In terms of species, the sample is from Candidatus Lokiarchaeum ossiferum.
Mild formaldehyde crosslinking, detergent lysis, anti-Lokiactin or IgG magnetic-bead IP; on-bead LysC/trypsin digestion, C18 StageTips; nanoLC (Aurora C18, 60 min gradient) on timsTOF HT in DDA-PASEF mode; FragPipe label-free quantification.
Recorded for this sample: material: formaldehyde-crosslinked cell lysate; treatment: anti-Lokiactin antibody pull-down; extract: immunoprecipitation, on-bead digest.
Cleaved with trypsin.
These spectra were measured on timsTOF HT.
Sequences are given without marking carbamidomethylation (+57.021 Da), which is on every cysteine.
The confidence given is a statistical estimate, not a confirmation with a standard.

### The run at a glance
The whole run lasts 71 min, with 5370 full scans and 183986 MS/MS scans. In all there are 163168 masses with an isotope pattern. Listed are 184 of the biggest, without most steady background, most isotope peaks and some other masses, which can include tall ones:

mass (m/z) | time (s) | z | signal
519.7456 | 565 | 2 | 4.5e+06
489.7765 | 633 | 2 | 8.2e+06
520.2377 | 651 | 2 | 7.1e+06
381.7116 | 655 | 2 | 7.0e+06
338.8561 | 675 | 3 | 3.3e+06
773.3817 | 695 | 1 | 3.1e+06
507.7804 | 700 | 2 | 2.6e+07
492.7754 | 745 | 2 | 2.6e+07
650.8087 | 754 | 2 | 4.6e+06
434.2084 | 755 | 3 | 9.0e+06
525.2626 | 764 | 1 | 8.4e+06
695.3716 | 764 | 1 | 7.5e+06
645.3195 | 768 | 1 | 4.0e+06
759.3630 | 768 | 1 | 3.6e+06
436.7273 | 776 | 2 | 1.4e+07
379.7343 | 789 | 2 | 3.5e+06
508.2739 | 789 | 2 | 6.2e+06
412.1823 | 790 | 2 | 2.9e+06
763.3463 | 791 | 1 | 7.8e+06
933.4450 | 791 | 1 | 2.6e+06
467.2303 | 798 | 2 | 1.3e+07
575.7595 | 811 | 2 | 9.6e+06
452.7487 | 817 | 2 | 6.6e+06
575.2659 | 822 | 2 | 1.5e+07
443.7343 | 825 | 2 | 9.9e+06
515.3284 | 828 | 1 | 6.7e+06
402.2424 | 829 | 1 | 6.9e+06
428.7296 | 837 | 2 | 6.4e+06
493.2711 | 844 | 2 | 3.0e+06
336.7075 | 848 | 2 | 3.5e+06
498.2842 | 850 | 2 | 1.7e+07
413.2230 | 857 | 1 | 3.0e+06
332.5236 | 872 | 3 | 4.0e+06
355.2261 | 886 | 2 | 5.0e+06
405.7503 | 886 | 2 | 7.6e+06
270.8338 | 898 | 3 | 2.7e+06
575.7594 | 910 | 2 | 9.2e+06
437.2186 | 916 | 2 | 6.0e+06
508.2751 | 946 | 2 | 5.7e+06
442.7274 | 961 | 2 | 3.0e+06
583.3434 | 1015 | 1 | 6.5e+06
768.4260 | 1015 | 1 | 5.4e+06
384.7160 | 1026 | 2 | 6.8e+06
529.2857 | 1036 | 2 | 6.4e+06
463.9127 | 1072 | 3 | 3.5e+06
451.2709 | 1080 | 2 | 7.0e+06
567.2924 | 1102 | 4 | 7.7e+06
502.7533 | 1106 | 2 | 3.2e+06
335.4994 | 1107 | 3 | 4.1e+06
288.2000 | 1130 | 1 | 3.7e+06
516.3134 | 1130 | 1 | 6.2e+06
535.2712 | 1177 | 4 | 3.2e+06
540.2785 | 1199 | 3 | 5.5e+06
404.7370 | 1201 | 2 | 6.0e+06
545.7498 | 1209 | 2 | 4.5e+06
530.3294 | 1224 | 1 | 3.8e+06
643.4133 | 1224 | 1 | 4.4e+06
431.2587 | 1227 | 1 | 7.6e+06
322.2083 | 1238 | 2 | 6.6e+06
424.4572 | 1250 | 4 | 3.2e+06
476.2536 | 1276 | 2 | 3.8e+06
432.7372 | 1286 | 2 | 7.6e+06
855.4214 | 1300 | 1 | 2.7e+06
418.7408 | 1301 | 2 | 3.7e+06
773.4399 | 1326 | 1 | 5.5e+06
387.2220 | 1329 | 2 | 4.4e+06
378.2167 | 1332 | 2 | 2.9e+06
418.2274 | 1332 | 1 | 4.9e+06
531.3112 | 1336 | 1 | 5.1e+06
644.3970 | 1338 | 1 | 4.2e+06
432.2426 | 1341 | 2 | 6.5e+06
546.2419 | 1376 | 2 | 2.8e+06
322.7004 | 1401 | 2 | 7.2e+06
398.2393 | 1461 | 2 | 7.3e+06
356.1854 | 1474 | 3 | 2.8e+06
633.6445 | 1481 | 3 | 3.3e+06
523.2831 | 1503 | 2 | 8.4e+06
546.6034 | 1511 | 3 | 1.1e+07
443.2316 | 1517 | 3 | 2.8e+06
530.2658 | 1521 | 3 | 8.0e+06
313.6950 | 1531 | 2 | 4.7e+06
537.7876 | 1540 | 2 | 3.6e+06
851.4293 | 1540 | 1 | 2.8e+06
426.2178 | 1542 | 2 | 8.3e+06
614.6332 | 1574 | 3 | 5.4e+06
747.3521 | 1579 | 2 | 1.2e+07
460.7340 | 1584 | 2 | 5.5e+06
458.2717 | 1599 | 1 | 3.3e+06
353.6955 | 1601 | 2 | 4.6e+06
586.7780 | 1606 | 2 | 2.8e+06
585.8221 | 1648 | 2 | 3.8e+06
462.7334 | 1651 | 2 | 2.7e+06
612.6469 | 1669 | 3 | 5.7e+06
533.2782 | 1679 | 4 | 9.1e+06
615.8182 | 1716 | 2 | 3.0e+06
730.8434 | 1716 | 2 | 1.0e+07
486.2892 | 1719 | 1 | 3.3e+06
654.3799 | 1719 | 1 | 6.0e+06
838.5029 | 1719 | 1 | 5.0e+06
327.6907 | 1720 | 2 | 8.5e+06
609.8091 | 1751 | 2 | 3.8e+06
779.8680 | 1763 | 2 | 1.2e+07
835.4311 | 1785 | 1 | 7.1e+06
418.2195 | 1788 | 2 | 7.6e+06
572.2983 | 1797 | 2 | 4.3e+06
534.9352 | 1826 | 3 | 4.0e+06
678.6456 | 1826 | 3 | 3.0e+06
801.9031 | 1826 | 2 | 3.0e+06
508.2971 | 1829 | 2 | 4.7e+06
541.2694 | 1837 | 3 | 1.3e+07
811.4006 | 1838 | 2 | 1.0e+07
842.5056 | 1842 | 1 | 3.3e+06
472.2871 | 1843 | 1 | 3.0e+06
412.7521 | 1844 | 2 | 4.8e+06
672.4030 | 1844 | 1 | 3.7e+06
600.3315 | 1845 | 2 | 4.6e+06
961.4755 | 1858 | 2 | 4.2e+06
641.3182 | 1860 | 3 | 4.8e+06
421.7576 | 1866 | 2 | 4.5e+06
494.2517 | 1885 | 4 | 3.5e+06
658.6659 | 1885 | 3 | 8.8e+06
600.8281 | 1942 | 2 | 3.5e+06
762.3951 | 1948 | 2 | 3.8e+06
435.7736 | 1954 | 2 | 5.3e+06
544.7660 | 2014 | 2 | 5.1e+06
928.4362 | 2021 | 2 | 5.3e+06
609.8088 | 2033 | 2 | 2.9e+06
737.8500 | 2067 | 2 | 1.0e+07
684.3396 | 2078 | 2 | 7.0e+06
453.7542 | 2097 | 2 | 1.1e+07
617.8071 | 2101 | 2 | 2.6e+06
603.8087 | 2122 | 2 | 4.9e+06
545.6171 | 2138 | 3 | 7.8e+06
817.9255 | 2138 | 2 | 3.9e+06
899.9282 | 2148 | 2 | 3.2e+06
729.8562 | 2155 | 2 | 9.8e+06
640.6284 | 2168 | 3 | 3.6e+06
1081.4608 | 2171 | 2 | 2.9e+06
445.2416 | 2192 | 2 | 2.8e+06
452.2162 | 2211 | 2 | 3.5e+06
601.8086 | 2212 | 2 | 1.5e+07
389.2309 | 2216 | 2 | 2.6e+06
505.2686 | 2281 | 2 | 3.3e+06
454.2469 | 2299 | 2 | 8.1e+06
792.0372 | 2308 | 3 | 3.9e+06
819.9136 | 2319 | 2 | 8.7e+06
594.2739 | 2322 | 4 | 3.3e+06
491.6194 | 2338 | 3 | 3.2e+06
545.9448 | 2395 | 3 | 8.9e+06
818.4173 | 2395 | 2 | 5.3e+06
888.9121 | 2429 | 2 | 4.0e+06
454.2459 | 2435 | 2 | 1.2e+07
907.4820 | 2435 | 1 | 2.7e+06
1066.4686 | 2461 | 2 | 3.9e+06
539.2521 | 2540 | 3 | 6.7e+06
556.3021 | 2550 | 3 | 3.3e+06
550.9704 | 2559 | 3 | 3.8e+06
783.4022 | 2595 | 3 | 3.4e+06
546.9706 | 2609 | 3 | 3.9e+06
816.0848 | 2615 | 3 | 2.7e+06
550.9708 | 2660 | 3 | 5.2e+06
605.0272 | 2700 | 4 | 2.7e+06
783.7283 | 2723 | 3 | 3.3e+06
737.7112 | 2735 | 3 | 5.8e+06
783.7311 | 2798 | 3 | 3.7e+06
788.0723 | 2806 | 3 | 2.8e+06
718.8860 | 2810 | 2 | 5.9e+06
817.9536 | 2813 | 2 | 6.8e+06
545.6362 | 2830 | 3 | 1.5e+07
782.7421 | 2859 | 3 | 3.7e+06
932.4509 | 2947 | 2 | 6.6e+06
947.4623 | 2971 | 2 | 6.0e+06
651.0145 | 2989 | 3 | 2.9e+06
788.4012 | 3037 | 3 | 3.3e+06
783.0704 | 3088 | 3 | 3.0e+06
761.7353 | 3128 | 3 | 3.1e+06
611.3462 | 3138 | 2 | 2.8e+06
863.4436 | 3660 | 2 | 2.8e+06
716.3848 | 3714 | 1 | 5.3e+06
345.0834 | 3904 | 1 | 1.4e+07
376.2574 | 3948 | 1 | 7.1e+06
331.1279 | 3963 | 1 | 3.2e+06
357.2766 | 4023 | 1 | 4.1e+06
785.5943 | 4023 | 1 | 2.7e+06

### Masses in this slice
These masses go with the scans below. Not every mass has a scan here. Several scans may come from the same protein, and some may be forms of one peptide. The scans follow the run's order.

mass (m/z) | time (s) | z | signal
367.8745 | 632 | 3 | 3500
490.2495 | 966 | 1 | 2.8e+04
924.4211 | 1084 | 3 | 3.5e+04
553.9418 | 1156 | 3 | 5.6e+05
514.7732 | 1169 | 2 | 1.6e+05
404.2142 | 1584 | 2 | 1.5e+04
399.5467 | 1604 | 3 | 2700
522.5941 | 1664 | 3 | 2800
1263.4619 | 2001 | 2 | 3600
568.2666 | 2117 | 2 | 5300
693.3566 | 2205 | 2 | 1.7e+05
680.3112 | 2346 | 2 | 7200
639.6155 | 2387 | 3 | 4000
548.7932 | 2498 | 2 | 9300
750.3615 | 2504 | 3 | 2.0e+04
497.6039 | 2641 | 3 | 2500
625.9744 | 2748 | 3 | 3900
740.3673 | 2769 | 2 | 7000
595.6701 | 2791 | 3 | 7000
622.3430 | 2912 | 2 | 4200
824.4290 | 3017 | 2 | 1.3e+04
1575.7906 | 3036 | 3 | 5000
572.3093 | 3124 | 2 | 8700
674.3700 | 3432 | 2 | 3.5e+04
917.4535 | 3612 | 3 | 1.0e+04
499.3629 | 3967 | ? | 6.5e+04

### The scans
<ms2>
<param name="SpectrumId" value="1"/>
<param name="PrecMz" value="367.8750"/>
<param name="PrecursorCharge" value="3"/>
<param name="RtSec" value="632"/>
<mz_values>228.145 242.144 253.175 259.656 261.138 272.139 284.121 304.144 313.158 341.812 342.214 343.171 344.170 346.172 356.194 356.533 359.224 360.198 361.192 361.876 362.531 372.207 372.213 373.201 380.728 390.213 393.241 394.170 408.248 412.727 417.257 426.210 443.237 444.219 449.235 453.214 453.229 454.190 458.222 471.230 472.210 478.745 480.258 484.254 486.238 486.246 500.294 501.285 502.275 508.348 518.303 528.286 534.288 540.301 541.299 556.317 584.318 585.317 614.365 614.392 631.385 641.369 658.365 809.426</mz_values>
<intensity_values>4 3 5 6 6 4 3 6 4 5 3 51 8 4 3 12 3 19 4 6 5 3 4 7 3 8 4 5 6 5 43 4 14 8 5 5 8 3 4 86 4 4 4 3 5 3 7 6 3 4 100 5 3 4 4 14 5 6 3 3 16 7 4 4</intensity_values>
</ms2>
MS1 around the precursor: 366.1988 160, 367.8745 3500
What each peak is: 518.303 y4, 471.230 b4, 343.171 b3, 417.257 y3, 631.385 y5, 556.317 a5, 443.237 a4, 500.294 y4-H2O, 501.285 y4-NH3, 259.656 y4(2+), 361.876 prec-H2O(3+), 453.214 b4-H2O, 584.318 b5, 228.145 b2, 458.222 internal-DQLT, 614.365 y5-NH3
Putative IDs:
1) RADQLTNRK, probability 99%

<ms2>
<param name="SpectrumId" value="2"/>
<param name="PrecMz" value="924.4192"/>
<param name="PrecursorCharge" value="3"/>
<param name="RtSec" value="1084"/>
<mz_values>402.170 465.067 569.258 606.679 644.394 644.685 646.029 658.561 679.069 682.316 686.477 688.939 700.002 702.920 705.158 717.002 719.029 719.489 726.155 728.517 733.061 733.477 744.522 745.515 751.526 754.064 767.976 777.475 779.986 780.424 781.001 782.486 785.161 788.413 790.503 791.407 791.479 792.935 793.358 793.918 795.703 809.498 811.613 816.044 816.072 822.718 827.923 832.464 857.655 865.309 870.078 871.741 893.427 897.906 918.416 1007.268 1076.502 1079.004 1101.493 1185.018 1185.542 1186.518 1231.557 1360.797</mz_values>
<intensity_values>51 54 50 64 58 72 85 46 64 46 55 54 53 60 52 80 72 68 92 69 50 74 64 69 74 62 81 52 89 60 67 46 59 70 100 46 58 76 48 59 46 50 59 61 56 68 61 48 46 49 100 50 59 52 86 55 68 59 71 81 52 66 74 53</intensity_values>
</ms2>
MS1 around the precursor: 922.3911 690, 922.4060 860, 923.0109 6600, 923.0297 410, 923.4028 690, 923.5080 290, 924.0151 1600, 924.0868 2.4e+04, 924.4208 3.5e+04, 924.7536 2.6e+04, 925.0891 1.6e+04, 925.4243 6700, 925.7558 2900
What each peak is: no ion series assigned
Putative IDs: unknown

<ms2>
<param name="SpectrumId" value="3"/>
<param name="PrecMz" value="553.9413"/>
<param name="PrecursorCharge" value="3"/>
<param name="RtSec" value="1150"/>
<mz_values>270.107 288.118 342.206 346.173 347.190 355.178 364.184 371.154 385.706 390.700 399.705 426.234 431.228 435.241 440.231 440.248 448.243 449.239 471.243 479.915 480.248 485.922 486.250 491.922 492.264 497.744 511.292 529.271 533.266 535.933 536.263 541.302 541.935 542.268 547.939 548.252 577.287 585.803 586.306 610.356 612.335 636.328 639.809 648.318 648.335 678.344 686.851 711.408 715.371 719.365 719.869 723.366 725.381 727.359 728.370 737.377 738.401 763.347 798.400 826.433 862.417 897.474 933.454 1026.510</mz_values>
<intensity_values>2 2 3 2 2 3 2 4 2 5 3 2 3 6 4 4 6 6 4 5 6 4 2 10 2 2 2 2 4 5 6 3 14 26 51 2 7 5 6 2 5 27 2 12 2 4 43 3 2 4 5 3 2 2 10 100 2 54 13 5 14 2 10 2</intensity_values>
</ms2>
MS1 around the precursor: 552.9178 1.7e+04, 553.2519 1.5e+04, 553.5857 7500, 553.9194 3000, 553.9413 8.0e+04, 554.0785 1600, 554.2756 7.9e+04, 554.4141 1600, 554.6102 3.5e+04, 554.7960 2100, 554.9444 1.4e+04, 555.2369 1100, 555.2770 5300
What each peak is: no ion series assigned
Putative IDs: unknown

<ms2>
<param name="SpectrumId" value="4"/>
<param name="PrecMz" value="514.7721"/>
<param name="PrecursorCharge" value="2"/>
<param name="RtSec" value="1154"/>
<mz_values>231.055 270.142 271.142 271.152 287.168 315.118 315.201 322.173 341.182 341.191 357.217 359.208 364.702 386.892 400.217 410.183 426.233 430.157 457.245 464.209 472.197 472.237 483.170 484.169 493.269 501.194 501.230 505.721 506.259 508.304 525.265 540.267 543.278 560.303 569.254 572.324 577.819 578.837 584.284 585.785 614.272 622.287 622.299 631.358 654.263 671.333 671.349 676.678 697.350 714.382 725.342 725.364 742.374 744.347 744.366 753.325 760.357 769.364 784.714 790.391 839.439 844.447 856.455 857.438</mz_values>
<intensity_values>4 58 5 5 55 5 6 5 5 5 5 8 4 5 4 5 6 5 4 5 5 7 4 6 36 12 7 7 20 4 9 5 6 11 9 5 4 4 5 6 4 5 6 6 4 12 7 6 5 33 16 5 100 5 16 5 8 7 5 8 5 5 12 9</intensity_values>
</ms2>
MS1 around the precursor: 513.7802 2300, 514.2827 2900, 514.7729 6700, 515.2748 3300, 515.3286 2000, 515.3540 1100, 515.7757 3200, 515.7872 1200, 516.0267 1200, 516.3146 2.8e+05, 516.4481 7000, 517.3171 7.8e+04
What each peak is: no ion series assigned
Putative IDs: no peptide assigned

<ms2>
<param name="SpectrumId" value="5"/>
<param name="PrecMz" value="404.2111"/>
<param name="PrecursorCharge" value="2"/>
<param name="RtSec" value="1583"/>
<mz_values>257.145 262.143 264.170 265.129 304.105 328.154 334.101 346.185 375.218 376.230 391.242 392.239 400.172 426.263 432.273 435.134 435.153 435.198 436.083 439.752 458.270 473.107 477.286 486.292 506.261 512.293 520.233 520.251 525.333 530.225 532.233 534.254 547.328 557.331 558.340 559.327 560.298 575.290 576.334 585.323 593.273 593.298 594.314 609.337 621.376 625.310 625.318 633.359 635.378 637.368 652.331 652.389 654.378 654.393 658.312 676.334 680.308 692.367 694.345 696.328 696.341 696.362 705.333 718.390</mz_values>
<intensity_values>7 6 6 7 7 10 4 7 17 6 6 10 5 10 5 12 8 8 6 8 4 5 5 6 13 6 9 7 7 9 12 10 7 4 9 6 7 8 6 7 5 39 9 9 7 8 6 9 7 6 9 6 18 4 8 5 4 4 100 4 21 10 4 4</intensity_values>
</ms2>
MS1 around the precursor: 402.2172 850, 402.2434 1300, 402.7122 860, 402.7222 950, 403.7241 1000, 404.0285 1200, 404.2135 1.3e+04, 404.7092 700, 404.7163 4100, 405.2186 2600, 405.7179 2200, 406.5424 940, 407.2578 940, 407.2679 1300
What each peak is: no ion series assigned
Putative IDs: no reliable match

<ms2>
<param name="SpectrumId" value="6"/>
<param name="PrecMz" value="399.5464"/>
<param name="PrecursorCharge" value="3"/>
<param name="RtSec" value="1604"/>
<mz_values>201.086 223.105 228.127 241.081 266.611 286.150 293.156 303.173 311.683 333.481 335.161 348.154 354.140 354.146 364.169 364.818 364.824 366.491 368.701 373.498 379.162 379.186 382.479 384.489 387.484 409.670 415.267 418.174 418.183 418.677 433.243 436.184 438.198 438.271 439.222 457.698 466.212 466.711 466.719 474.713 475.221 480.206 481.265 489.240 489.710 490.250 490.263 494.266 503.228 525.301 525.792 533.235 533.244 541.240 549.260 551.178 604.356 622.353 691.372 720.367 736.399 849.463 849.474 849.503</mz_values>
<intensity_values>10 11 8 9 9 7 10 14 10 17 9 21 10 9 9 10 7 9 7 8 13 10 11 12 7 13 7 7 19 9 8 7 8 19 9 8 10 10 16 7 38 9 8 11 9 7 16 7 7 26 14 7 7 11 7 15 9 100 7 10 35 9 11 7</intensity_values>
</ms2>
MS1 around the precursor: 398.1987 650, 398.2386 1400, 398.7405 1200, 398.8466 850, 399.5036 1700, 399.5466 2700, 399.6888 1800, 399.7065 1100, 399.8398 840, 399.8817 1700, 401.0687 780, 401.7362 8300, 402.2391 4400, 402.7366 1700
What each peak is: 622.353 y5, 736.399 y6, 525.301 y4, 348.154 b3, 438.271 y3, 303.173 y5-NH3(2+), 849.474 y7, 311.683 y5(2+), 604.356 y5-H2O, 368.701 y6(2+)
Putative IDs:
1) FAELNPSYKK, probability 99%

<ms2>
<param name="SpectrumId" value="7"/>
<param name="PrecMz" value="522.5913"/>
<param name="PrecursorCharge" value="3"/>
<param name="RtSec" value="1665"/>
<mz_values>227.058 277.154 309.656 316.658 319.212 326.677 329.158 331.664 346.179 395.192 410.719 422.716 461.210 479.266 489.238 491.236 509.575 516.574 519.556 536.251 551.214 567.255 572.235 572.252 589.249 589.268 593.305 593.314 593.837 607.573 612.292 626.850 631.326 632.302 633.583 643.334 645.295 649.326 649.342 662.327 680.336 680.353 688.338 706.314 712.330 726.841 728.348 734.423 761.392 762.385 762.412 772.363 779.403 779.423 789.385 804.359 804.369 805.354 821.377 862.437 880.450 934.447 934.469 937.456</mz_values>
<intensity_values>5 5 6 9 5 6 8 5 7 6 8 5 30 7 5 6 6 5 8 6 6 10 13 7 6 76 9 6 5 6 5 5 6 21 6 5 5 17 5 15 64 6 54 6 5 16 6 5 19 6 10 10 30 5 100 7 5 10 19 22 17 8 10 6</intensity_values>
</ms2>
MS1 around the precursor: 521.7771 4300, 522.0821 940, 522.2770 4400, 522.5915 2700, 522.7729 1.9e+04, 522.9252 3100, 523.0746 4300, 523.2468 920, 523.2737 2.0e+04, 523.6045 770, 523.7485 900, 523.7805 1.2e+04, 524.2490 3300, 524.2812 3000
What each peak is: 632.302 y5, 649.326 b5, 726.841 y12(2+), 934.469 b8, 567.255 y10(2+), 762.412 b6, 316.658 y5(2+), 804.359 y7, 631.326 b5-H2O, 277.154 b2, 734.423 a6
Putative IDs:
1) IYRESLGDPEMQK, probability 90%

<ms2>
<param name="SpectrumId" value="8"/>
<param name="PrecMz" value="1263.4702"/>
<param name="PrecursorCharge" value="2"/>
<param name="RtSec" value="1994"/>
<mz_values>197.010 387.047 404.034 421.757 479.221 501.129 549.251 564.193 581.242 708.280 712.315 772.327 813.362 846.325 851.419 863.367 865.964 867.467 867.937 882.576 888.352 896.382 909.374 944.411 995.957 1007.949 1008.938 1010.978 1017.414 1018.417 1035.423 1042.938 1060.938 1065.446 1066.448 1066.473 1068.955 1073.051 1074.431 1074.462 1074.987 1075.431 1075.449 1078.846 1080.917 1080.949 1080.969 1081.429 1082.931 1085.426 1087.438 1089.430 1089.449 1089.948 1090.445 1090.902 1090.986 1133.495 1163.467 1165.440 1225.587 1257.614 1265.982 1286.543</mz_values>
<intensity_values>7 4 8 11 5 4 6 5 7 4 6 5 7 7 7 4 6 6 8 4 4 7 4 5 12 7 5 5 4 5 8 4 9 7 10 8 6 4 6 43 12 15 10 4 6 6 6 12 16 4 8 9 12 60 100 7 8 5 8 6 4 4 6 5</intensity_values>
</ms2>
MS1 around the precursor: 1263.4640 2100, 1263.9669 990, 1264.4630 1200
What each peak is: no ion series assigned
Putative IDs: no peptide assigned

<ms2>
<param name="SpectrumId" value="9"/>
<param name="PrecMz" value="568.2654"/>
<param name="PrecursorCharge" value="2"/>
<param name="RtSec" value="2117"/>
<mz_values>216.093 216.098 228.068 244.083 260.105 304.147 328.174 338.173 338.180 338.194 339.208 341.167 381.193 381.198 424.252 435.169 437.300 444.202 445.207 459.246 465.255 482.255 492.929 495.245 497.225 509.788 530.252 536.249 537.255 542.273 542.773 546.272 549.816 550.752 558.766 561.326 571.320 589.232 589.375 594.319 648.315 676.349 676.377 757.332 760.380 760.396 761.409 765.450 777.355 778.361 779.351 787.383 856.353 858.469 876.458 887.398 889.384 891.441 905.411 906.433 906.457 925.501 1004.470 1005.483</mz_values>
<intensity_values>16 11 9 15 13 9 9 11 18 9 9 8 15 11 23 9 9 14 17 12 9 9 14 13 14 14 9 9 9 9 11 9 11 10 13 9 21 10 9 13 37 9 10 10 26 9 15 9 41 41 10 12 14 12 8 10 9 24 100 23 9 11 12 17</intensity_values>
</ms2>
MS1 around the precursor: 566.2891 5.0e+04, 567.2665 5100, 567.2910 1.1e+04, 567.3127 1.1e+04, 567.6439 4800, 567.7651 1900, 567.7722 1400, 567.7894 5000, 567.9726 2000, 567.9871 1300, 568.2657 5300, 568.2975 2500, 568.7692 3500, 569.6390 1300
What each peak is: 905.411 y6, 778.361 y5 isotope, 777.355 y5, 648.315 y4, 338.180 y2, 444.202 y6-H2O(2+), 1004.470 y7, 887.398 y6-H2O, 341.167 b3-H2O
Putative IDs:
1) MVQEFYYR, probability 99%

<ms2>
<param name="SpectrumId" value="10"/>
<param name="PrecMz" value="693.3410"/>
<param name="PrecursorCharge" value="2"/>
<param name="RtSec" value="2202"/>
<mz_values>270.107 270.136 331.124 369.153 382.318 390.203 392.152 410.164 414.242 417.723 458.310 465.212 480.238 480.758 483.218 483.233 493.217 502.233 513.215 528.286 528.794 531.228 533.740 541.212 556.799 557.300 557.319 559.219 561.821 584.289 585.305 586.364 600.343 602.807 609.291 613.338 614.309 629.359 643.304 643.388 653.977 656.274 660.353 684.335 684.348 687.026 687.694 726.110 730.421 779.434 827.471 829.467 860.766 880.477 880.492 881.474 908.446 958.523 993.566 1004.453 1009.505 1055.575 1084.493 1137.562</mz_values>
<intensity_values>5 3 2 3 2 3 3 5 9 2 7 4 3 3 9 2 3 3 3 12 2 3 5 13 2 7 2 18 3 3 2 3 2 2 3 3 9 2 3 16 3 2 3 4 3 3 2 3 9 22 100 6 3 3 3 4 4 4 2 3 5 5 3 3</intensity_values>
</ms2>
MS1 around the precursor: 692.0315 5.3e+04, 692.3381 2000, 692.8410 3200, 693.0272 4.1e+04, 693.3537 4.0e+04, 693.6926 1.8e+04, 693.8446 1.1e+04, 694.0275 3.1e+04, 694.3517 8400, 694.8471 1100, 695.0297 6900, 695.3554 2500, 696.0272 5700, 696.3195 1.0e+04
What each peak is: 827.471 y9, 559.219 b6, 643.388 y7, 541.212 b6-H2O, 528.286 y11(2+), 614.309 y13(2+), 730.421 y8, 414.242 y9(2+), 458.310 y4, 410.164 b5-H2O, 270.107 internal-DGP, 1055.575 y11, 684.335 prec-H2O(2+), 958.523 y10, 586.364 y6, 556.799 y12(2+), 331.124 b4, 656.274 b7
Putative IDs:
1) SADGPMPSGGAGLIR, probability 99%

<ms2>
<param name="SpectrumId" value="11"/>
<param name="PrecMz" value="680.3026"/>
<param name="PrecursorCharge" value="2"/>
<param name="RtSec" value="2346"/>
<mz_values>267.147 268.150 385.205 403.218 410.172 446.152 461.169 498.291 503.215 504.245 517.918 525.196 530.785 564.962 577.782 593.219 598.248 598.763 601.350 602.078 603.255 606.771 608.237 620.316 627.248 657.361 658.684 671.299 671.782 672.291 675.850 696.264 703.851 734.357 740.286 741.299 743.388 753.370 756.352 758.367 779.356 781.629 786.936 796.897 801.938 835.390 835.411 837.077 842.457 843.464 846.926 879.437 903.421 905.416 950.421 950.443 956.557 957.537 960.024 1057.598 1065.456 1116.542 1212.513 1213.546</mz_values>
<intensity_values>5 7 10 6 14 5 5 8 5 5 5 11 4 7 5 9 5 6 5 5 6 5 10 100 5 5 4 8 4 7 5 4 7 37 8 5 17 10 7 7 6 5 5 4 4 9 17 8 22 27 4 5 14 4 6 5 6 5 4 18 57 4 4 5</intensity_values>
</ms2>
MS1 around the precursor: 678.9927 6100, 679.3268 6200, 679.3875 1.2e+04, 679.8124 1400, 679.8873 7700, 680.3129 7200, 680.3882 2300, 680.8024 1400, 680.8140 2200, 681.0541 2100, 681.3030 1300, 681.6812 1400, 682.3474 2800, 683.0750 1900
What each peak is: 620.316 y5, 1065.456 y9, 734.357 y6, 835.411 y7, 410.172 b3, 525.196 b4, 608.237 b5-H2O, 671.299 prec-H2O(2+), 740.286 b6, 598.248 y10-NH3(2+), 606.771 y10(2+), 950.443 y8, 446.152 internal-DDTN, 267.147 a2, 671.782 prec-NH3(2+), 1212.513 y10
Putative IDs:
1) FFDDTNPSNFR, probability 99%

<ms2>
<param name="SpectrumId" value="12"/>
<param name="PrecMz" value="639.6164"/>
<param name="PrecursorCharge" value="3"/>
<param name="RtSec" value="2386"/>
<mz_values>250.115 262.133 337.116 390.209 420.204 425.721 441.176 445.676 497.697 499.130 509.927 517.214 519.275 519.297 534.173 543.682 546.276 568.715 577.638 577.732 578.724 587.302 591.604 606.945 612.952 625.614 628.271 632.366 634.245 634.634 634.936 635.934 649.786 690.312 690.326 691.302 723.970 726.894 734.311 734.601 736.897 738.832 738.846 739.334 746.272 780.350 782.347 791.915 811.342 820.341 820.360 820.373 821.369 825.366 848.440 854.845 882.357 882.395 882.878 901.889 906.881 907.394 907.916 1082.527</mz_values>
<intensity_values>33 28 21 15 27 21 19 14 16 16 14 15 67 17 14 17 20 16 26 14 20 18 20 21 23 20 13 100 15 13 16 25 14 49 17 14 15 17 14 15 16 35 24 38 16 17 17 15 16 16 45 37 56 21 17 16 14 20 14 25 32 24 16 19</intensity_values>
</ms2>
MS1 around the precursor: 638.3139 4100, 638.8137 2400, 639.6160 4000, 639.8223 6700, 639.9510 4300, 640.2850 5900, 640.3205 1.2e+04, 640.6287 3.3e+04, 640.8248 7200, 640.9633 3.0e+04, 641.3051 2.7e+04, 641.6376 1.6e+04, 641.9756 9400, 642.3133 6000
What each peak is: 632.366 y6, 519.275 y5, 690.312 y12(2+), 739.334 y13(2+) isotope, 820.373 y14(2+), 738.832 y13(2+), 250.115 a2, 420.204 y4, 901.889 y15(2+), 425.721 y8(2+), 441.176 b3, 1082.527 y10, 568.715 b9-H2O(2+), 634.245 b10-H2O(2+), 577.732 b9(2+)
Putative IDs:
1) NYYPHCMTSMIVGTDK, probability 99%

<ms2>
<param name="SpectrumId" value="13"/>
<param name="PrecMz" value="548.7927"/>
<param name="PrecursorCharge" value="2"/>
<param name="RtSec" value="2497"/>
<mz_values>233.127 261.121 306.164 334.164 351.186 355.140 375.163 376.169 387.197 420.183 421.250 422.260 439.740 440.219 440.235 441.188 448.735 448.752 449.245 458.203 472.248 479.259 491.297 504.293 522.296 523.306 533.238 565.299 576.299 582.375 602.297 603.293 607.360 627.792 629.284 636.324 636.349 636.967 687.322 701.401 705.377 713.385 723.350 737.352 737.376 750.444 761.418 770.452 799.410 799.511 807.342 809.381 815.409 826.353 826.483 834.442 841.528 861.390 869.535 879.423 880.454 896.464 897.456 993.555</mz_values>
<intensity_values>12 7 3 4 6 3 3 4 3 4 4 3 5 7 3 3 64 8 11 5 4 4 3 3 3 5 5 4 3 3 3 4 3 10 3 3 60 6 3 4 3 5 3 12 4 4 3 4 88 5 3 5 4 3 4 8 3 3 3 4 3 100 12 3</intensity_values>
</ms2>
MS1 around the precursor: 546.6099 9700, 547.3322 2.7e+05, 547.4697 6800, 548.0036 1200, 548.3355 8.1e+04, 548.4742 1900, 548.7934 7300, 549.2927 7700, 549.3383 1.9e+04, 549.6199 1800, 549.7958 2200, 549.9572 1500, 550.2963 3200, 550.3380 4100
What each peak is: 896.464 y7, 799.410 y6, 448.735 y7(2+), 636.349 y5, 440.219 y7-NH3(2+), 421.250 y3, 522.296 y4, 504.293 y4-H2O
Putative IDs:
1) SLPYNTVFR, probability 90%

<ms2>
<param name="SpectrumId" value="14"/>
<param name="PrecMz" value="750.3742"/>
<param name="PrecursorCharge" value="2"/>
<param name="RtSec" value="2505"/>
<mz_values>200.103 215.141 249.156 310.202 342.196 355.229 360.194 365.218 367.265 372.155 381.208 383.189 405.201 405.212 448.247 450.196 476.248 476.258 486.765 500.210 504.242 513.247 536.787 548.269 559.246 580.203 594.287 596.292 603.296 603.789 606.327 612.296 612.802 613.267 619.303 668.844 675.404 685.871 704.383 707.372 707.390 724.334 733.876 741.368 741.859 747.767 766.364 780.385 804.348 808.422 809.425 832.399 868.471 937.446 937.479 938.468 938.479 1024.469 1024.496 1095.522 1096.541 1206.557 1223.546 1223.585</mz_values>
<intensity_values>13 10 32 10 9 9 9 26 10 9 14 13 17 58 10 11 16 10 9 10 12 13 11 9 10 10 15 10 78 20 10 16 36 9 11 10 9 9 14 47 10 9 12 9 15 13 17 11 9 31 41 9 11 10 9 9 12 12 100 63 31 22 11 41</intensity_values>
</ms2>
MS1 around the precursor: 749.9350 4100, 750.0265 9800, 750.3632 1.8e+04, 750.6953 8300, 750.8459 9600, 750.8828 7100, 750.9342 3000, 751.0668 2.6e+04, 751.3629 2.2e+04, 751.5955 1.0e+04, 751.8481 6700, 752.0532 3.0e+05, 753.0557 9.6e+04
What each peak is: 1024.496 y9, 603.296 y11-H2O(2+), 1095.522 y10, 405.212 b3, 707.372 y6, 1223.585 y11, 249.156 a2, 808.422 y7, 365.218 y3, 1206.557 y11-NH3, 603.789 y11-NH3(2+), 612.296 y11(2+), 476.248 b4, 594.287 y5, 741.859 prec-NH3(2+), 200.103 internal-QA, 504.242 y9-NH3(2+), 937.446 y8, 668.844 y12(2+), 741.368 prec-H2O(2+), 548.269 y10(2+)
Putative IDs:
1) YLQASETLNDFAK, probability 99%

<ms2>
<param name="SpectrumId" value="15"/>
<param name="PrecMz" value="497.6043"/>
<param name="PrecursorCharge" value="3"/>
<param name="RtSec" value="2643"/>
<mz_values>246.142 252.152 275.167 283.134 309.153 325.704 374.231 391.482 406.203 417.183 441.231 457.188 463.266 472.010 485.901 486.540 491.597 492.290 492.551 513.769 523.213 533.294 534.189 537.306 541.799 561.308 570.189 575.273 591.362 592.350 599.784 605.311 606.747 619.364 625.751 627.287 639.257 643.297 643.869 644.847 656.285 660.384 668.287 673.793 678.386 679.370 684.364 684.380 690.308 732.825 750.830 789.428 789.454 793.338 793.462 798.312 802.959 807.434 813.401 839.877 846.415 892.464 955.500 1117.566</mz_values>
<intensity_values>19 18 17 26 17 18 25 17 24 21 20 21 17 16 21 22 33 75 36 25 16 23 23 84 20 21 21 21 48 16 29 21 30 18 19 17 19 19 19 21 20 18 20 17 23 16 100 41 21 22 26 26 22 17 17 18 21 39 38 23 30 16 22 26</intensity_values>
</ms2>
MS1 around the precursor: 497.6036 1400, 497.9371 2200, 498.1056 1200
What each peak is: 684.364 y5, 537.306 y4, 492.290 b5, 591.362 b6, 807.434 b8, 813.401 y6, 491.597 prec-H2O(3+), 789.428 b8-H2O, 1117.566 b10, 374.231 y3, 678.386 b7, 644.847 y11-H2O(2+), 660.384 b7-H2O, 275.167 y2
Putative IDs:
1) ALHLGVSEFYVQK, probability 99%

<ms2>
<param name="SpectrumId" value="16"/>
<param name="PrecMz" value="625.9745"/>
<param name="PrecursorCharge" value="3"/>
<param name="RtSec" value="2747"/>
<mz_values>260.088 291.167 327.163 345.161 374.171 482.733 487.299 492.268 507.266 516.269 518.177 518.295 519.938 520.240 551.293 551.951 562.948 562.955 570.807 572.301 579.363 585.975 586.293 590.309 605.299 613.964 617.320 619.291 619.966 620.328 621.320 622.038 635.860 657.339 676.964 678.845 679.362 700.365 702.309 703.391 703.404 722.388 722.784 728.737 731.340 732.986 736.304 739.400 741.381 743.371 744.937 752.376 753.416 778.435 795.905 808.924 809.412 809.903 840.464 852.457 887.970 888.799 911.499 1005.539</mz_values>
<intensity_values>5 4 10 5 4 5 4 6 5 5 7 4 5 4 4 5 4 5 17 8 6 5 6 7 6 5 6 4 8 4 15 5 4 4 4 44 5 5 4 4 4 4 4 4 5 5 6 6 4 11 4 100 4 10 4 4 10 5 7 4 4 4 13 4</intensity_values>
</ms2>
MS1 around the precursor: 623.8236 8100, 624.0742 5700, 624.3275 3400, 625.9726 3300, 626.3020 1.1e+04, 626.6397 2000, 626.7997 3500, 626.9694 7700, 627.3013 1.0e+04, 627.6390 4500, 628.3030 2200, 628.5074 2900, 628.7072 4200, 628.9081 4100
What each peak is: 752.376 y15(2+), 678.845 y14(2+), 570.807 y12(2+), 621.320 y13(2+), 911.499 y9, 743.371 y15-H2O(2+), 619.966 prec-H2O(3+), 572.301 y6-H2O, 590.309 y6, 840.464 y8, 736.304 b7, 260.088 b3, 291.167 y3, 808.924 y16(2+), 520.240 b5, 703.404 y7
Putative IDs:
1) GDSLFDTGATAHLIGEGSK, probability 99%

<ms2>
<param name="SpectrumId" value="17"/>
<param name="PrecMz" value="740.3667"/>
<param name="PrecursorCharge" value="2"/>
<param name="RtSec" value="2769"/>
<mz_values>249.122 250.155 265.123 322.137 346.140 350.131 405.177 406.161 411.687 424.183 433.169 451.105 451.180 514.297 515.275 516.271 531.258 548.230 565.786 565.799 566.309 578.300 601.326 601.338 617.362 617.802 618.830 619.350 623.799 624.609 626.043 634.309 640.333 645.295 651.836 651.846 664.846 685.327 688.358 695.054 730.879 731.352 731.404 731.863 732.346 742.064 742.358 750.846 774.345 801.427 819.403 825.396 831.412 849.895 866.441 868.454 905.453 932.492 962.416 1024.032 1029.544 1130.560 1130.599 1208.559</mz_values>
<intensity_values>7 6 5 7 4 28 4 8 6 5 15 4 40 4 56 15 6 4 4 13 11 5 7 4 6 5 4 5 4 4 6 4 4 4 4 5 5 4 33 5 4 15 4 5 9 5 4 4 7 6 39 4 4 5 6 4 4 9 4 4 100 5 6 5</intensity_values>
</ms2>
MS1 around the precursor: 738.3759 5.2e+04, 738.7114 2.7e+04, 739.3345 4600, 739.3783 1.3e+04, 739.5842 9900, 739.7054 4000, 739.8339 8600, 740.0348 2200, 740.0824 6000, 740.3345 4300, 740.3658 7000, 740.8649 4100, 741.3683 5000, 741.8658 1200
What each peak is: 1029.544 y9, 515.275 y9(2+), 451.180 b4, 819.403 y7, 688.358 y6, 350.131 b3, 433.169 b4-H2O, 731.352 prec-H2O(2+), 565.799 y10(2+), 932.492 y8, 249.122 internal-FT, 601.326 y5, 322.137 a3, 774.345 b7-H2O, 1130.599 y10, 1208.559 b11, 645.295 internal-PIMSSE, 514.297 y4, 548.230 b5
Putative IDs:
1) SDFTPIMSSEIPR, probability 99%

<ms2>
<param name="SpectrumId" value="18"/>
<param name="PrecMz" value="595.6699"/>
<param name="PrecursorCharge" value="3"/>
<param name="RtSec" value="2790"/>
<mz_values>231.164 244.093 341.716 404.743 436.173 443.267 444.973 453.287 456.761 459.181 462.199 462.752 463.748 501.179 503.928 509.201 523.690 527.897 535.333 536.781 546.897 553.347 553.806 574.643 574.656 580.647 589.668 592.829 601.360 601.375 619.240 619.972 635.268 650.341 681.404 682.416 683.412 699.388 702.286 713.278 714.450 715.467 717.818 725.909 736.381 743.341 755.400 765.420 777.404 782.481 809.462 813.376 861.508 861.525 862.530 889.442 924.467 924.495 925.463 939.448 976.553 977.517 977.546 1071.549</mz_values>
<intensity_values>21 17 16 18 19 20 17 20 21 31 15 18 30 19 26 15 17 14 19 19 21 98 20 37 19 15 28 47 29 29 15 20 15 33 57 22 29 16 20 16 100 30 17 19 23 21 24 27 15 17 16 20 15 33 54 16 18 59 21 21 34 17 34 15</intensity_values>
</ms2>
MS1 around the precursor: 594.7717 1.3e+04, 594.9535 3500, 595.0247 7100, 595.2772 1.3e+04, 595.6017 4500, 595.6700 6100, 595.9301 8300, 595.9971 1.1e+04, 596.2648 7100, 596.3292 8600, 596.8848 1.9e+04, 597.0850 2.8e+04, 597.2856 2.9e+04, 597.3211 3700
What each peak is: 714.450 y6, 553.347 b5, 924.495 b8, 681.404 b6, 592.829 b10(2+), 976.553 y8, 861.525 y7, 459.181 internal-SQQD, 601.360 y5, 589.668 prec-H2O(3+), 765.420 y13(2+), 535.333 b5-H2O, 462.752 b8(2+), 699.388 b12(2+), 809.462 b7, 1071.549 b9
Putative IDs:
1) VRPISQQDFLNVIQK, probability 99%

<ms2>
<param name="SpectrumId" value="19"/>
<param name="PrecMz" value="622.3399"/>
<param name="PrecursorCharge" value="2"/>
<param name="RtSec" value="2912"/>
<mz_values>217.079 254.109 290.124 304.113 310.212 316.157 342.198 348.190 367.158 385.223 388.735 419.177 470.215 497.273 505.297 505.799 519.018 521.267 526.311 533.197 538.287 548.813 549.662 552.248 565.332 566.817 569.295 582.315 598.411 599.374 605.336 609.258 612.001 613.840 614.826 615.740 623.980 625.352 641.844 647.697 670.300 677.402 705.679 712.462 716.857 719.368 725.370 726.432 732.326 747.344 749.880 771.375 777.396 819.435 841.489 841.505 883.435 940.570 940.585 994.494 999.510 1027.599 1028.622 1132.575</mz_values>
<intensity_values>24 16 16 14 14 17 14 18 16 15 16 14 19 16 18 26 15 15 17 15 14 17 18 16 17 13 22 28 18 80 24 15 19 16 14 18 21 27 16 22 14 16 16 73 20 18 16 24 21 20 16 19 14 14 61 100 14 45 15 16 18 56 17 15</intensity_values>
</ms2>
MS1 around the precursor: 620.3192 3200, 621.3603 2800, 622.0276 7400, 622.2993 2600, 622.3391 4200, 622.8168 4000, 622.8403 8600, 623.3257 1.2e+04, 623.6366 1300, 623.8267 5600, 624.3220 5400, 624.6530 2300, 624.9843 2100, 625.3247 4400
What each peak is: 841.505 y7, 599.374 y5, 712.462 y6, 1027.599 y9, 940.570 y8, 217.079 b2, 505.297 y9-H2O(2+), 304.113 b3
Putative IDs:
1) DTSVEIPEIIK, probability 99%

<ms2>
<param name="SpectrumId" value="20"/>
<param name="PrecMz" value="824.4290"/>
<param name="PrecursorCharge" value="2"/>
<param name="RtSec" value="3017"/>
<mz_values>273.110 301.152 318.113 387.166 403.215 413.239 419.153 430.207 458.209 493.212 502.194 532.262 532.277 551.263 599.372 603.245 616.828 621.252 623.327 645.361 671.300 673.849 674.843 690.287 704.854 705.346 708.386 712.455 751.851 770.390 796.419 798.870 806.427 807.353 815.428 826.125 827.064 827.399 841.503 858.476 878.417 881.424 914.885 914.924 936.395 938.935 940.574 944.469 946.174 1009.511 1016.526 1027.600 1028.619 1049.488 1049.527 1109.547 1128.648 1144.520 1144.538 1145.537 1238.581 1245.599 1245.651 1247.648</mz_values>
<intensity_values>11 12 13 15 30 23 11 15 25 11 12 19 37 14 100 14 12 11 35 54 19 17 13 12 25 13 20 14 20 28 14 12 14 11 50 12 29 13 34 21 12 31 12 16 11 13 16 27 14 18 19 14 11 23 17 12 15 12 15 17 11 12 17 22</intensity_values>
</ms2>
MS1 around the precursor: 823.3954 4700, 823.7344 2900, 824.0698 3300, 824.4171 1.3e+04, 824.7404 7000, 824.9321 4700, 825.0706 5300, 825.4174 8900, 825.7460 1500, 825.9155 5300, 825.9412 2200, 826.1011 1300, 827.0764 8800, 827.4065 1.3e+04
Relative to scan 19, this peptide measures about 404.18 Da heavier. Shared peaks include scan 19's y5, y6, y7, y8 and y9. Shifted by that mass: scan 19's b2 to 621.252 (b6 here).
What each peak is: 599.372 y5, 815.428 prec-H2O(2+), 841.503 y7, 1049.488 b10, 708.386 y13(2+), 940.574 y8, 1128.648 y10, 387.166 b4-H2O, 712.455 y6, 1027.600 y9, 603.245 b6-H2O, 502.194 b5-H2O, 621.252 b6, 807.353 b8, 936.395 b9
Putative IDs:
1) TMTADTSVEIPEIIK, probability 99%

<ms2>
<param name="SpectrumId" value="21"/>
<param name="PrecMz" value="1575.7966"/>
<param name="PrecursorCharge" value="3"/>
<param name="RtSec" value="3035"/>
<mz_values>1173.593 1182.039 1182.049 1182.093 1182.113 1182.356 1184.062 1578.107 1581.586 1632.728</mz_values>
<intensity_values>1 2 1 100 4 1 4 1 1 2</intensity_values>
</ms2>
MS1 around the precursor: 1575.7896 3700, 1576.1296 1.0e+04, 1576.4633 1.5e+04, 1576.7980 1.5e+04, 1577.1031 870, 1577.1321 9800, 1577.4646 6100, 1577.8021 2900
What each peak is: no ion series assigned
Putative IDs: no confident match

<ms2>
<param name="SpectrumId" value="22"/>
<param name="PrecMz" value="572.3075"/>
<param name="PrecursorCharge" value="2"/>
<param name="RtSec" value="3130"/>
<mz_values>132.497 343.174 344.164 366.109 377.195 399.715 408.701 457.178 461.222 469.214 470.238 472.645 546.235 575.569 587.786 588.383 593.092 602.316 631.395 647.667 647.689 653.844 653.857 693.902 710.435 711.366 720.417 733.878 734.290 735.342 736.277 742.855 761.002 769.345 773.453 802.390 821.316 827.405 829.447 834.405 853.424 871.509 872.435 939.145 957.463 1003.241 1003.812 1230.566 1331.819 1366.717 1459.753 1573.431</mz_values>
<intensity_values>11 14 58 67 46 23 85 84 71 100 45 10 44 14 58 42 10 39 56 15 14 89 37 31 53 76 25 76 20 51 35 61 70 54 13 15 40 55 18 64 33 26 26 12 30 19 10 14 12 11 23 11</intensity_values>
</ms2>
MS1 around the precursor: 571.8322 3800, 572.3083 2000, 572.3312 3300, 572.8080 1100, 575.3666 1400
What each peak is: no ion series assigned
Putative IDs: unassigned

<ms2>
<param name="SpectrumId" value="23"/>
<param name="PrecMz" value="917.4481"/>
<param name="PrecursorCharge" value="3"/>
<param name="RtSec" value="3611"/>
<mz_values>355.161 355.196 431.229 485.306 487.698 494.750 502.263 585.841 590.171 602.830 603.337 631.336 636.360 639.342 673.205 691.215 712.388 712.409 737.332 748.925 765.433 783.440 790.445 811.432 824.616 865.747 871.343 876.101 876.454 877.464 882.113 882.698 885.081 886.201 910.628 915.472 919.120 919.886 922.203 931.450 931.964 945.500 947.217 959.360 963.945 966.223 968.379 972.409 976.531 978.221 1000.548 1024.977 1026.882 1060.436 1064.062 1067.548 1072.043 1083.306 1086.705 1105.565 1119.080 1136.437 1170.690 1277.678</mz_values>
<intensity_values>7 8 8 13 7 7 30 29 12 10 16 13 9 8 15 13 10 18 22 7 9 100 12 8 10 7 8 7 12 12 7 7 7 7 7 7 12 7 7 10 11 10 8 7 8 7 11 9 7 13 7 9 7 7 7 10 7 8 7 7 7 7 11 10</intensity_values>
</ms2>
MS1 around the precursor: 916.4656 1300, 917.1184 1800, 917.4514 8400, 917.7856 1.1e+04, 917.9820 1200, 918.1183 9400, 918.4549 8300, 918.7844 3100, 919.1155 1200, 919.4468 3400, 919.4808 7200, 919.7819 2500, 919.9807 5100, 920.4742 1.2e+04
What each peak is: 783.440 b8, 502.263 b5, 712.409 b7, 691.215 internal-PCCGDT, 590.171 internal-PCCGD, 790.445 y7, 1277.678 y12, 765.433 b8-H2O, 355.196 b4, 431.229 internal-PSVF, 639.342 y12(2+)
Putative IDs:
1) APSVFPLAPCCGDTP[Oxidation]SSTVTLGCLVK, probability 30%

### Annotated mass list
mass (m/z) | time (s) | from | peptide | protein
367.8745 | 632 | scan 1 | RADQLTNRK | Cell division protein C (A0ABY6HRJ4)
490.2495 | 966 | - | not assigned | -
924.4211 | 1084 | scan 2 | not assigned | -
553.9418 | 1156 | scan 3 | not assigned | -
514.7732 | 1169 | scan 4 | not assigned | -
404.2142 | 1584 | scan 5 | not assigned | -
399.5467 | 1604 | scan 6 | FAELNPSYKK | Butyrate:acetyl-CoA coenzyme A-transferase (A0ABY6HRH6)
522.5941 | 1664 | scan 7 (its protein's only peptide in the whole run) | IYRESLGDPEMQK | Lipoyl-binding domain-containing protein (A0ABY6HX81) (rests on one peptide)
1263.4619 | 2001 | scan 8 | not assigned | -
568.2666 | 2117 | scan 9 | MVQEFYYR | Butyrate:acetyl-CoA coenzyme A-transferase (A0ABY6HRH6)
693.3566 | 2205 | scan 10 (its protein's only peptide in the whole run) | SADGPMPSGGAGLIR | Preprotein translocase subunit SecG (A0ABY6HXA5) (rests on one peptide)
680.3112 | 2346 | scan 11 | FFDDTNPSNFR | Butyrate:acetyl-CoA coenzyme A-transferase (A0ABY6HRH6)
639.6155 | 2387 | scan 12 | NYYPHCMTSMIVGTDK | Butyrate:acetyl-CoA coenzyme A-transferase (A0ABY6HRH6)
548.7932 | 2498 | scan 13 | SLPYNTVFR | Butyrate:acetyl-CoA coenzyme A-transferase (A0ABY6HRH6)
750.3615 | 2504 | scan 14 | YLQASETLNDFAK | Cell division protein C (A0ABY6HRJ4)
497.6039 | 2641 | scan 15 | ALHLGVSEFYVQK | SUF system FeS cluster assembly SufBD core domain-containing protein (A0ABY6HUV4)
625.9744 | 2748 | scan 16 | GDSLFDTGATAHLIGEGSK | SUF system FeS cluster assembly SufBD core domain-containing protein (A0ABY6HUV4)
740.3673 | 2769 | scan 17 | SDFTPIMSSEIPR | Butyrate:acetyl-CoA coenzyme A-transferase (A0ABY6HRH6)
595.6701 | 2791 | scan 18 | VRPISQQDFLNVIQK | Cell division protein C (A0ABY6HRJ4)
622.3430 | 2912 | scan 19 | DTSVEIPEIIK | Translation initiation factor 5A (A0ABY6HZ57)
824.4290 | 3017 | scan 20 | TMTADTSVEIPEIIK | Translation initiation factor 5A (A0ABY6HZ57)
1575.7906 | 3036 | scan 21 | not assigned | -
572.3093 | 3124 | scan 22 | not assigned | -
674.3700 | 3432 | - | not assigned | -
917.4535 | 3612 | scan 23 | APSVFPLAPCCGDTP[Oxidation]SSTVTLGCLVK (only a guess) | -
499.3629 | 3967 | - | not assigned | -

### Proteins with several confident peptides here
- Scans 1, 14 and 18: 3 peptides of Cell division protein C (NEF87_001466, A0ABY6HRJ4). These scans cover residues 45-57, 78-86 and 380-394 of its 416 residues.
- Scans 6, 9, 11, 12, 13 and 17: 6 peptides of Butyrate:acetyl-CoA coenzyme A-transferase (NEF87_002311, A0ABY6HRH6). These scans cover residues 72-82, 103-115, 277-292, 489-496, 611-619 and 631-640 of its 644 residues.
- Scans 15 and 16: 2 peptides of SUF system FeS cluster assembly SufBD core domain-containing protein (NEF87_002932, A0ABY6HUV4). These scans cover residues 188-200 and 270-288 of its 412 residues.
- Scans 19 and 20: 2 peptides of Translation initiation factor 5A (NEF87_004014, A0ABY6HZ57). These scans cover residues 56-70 of its 145 residues.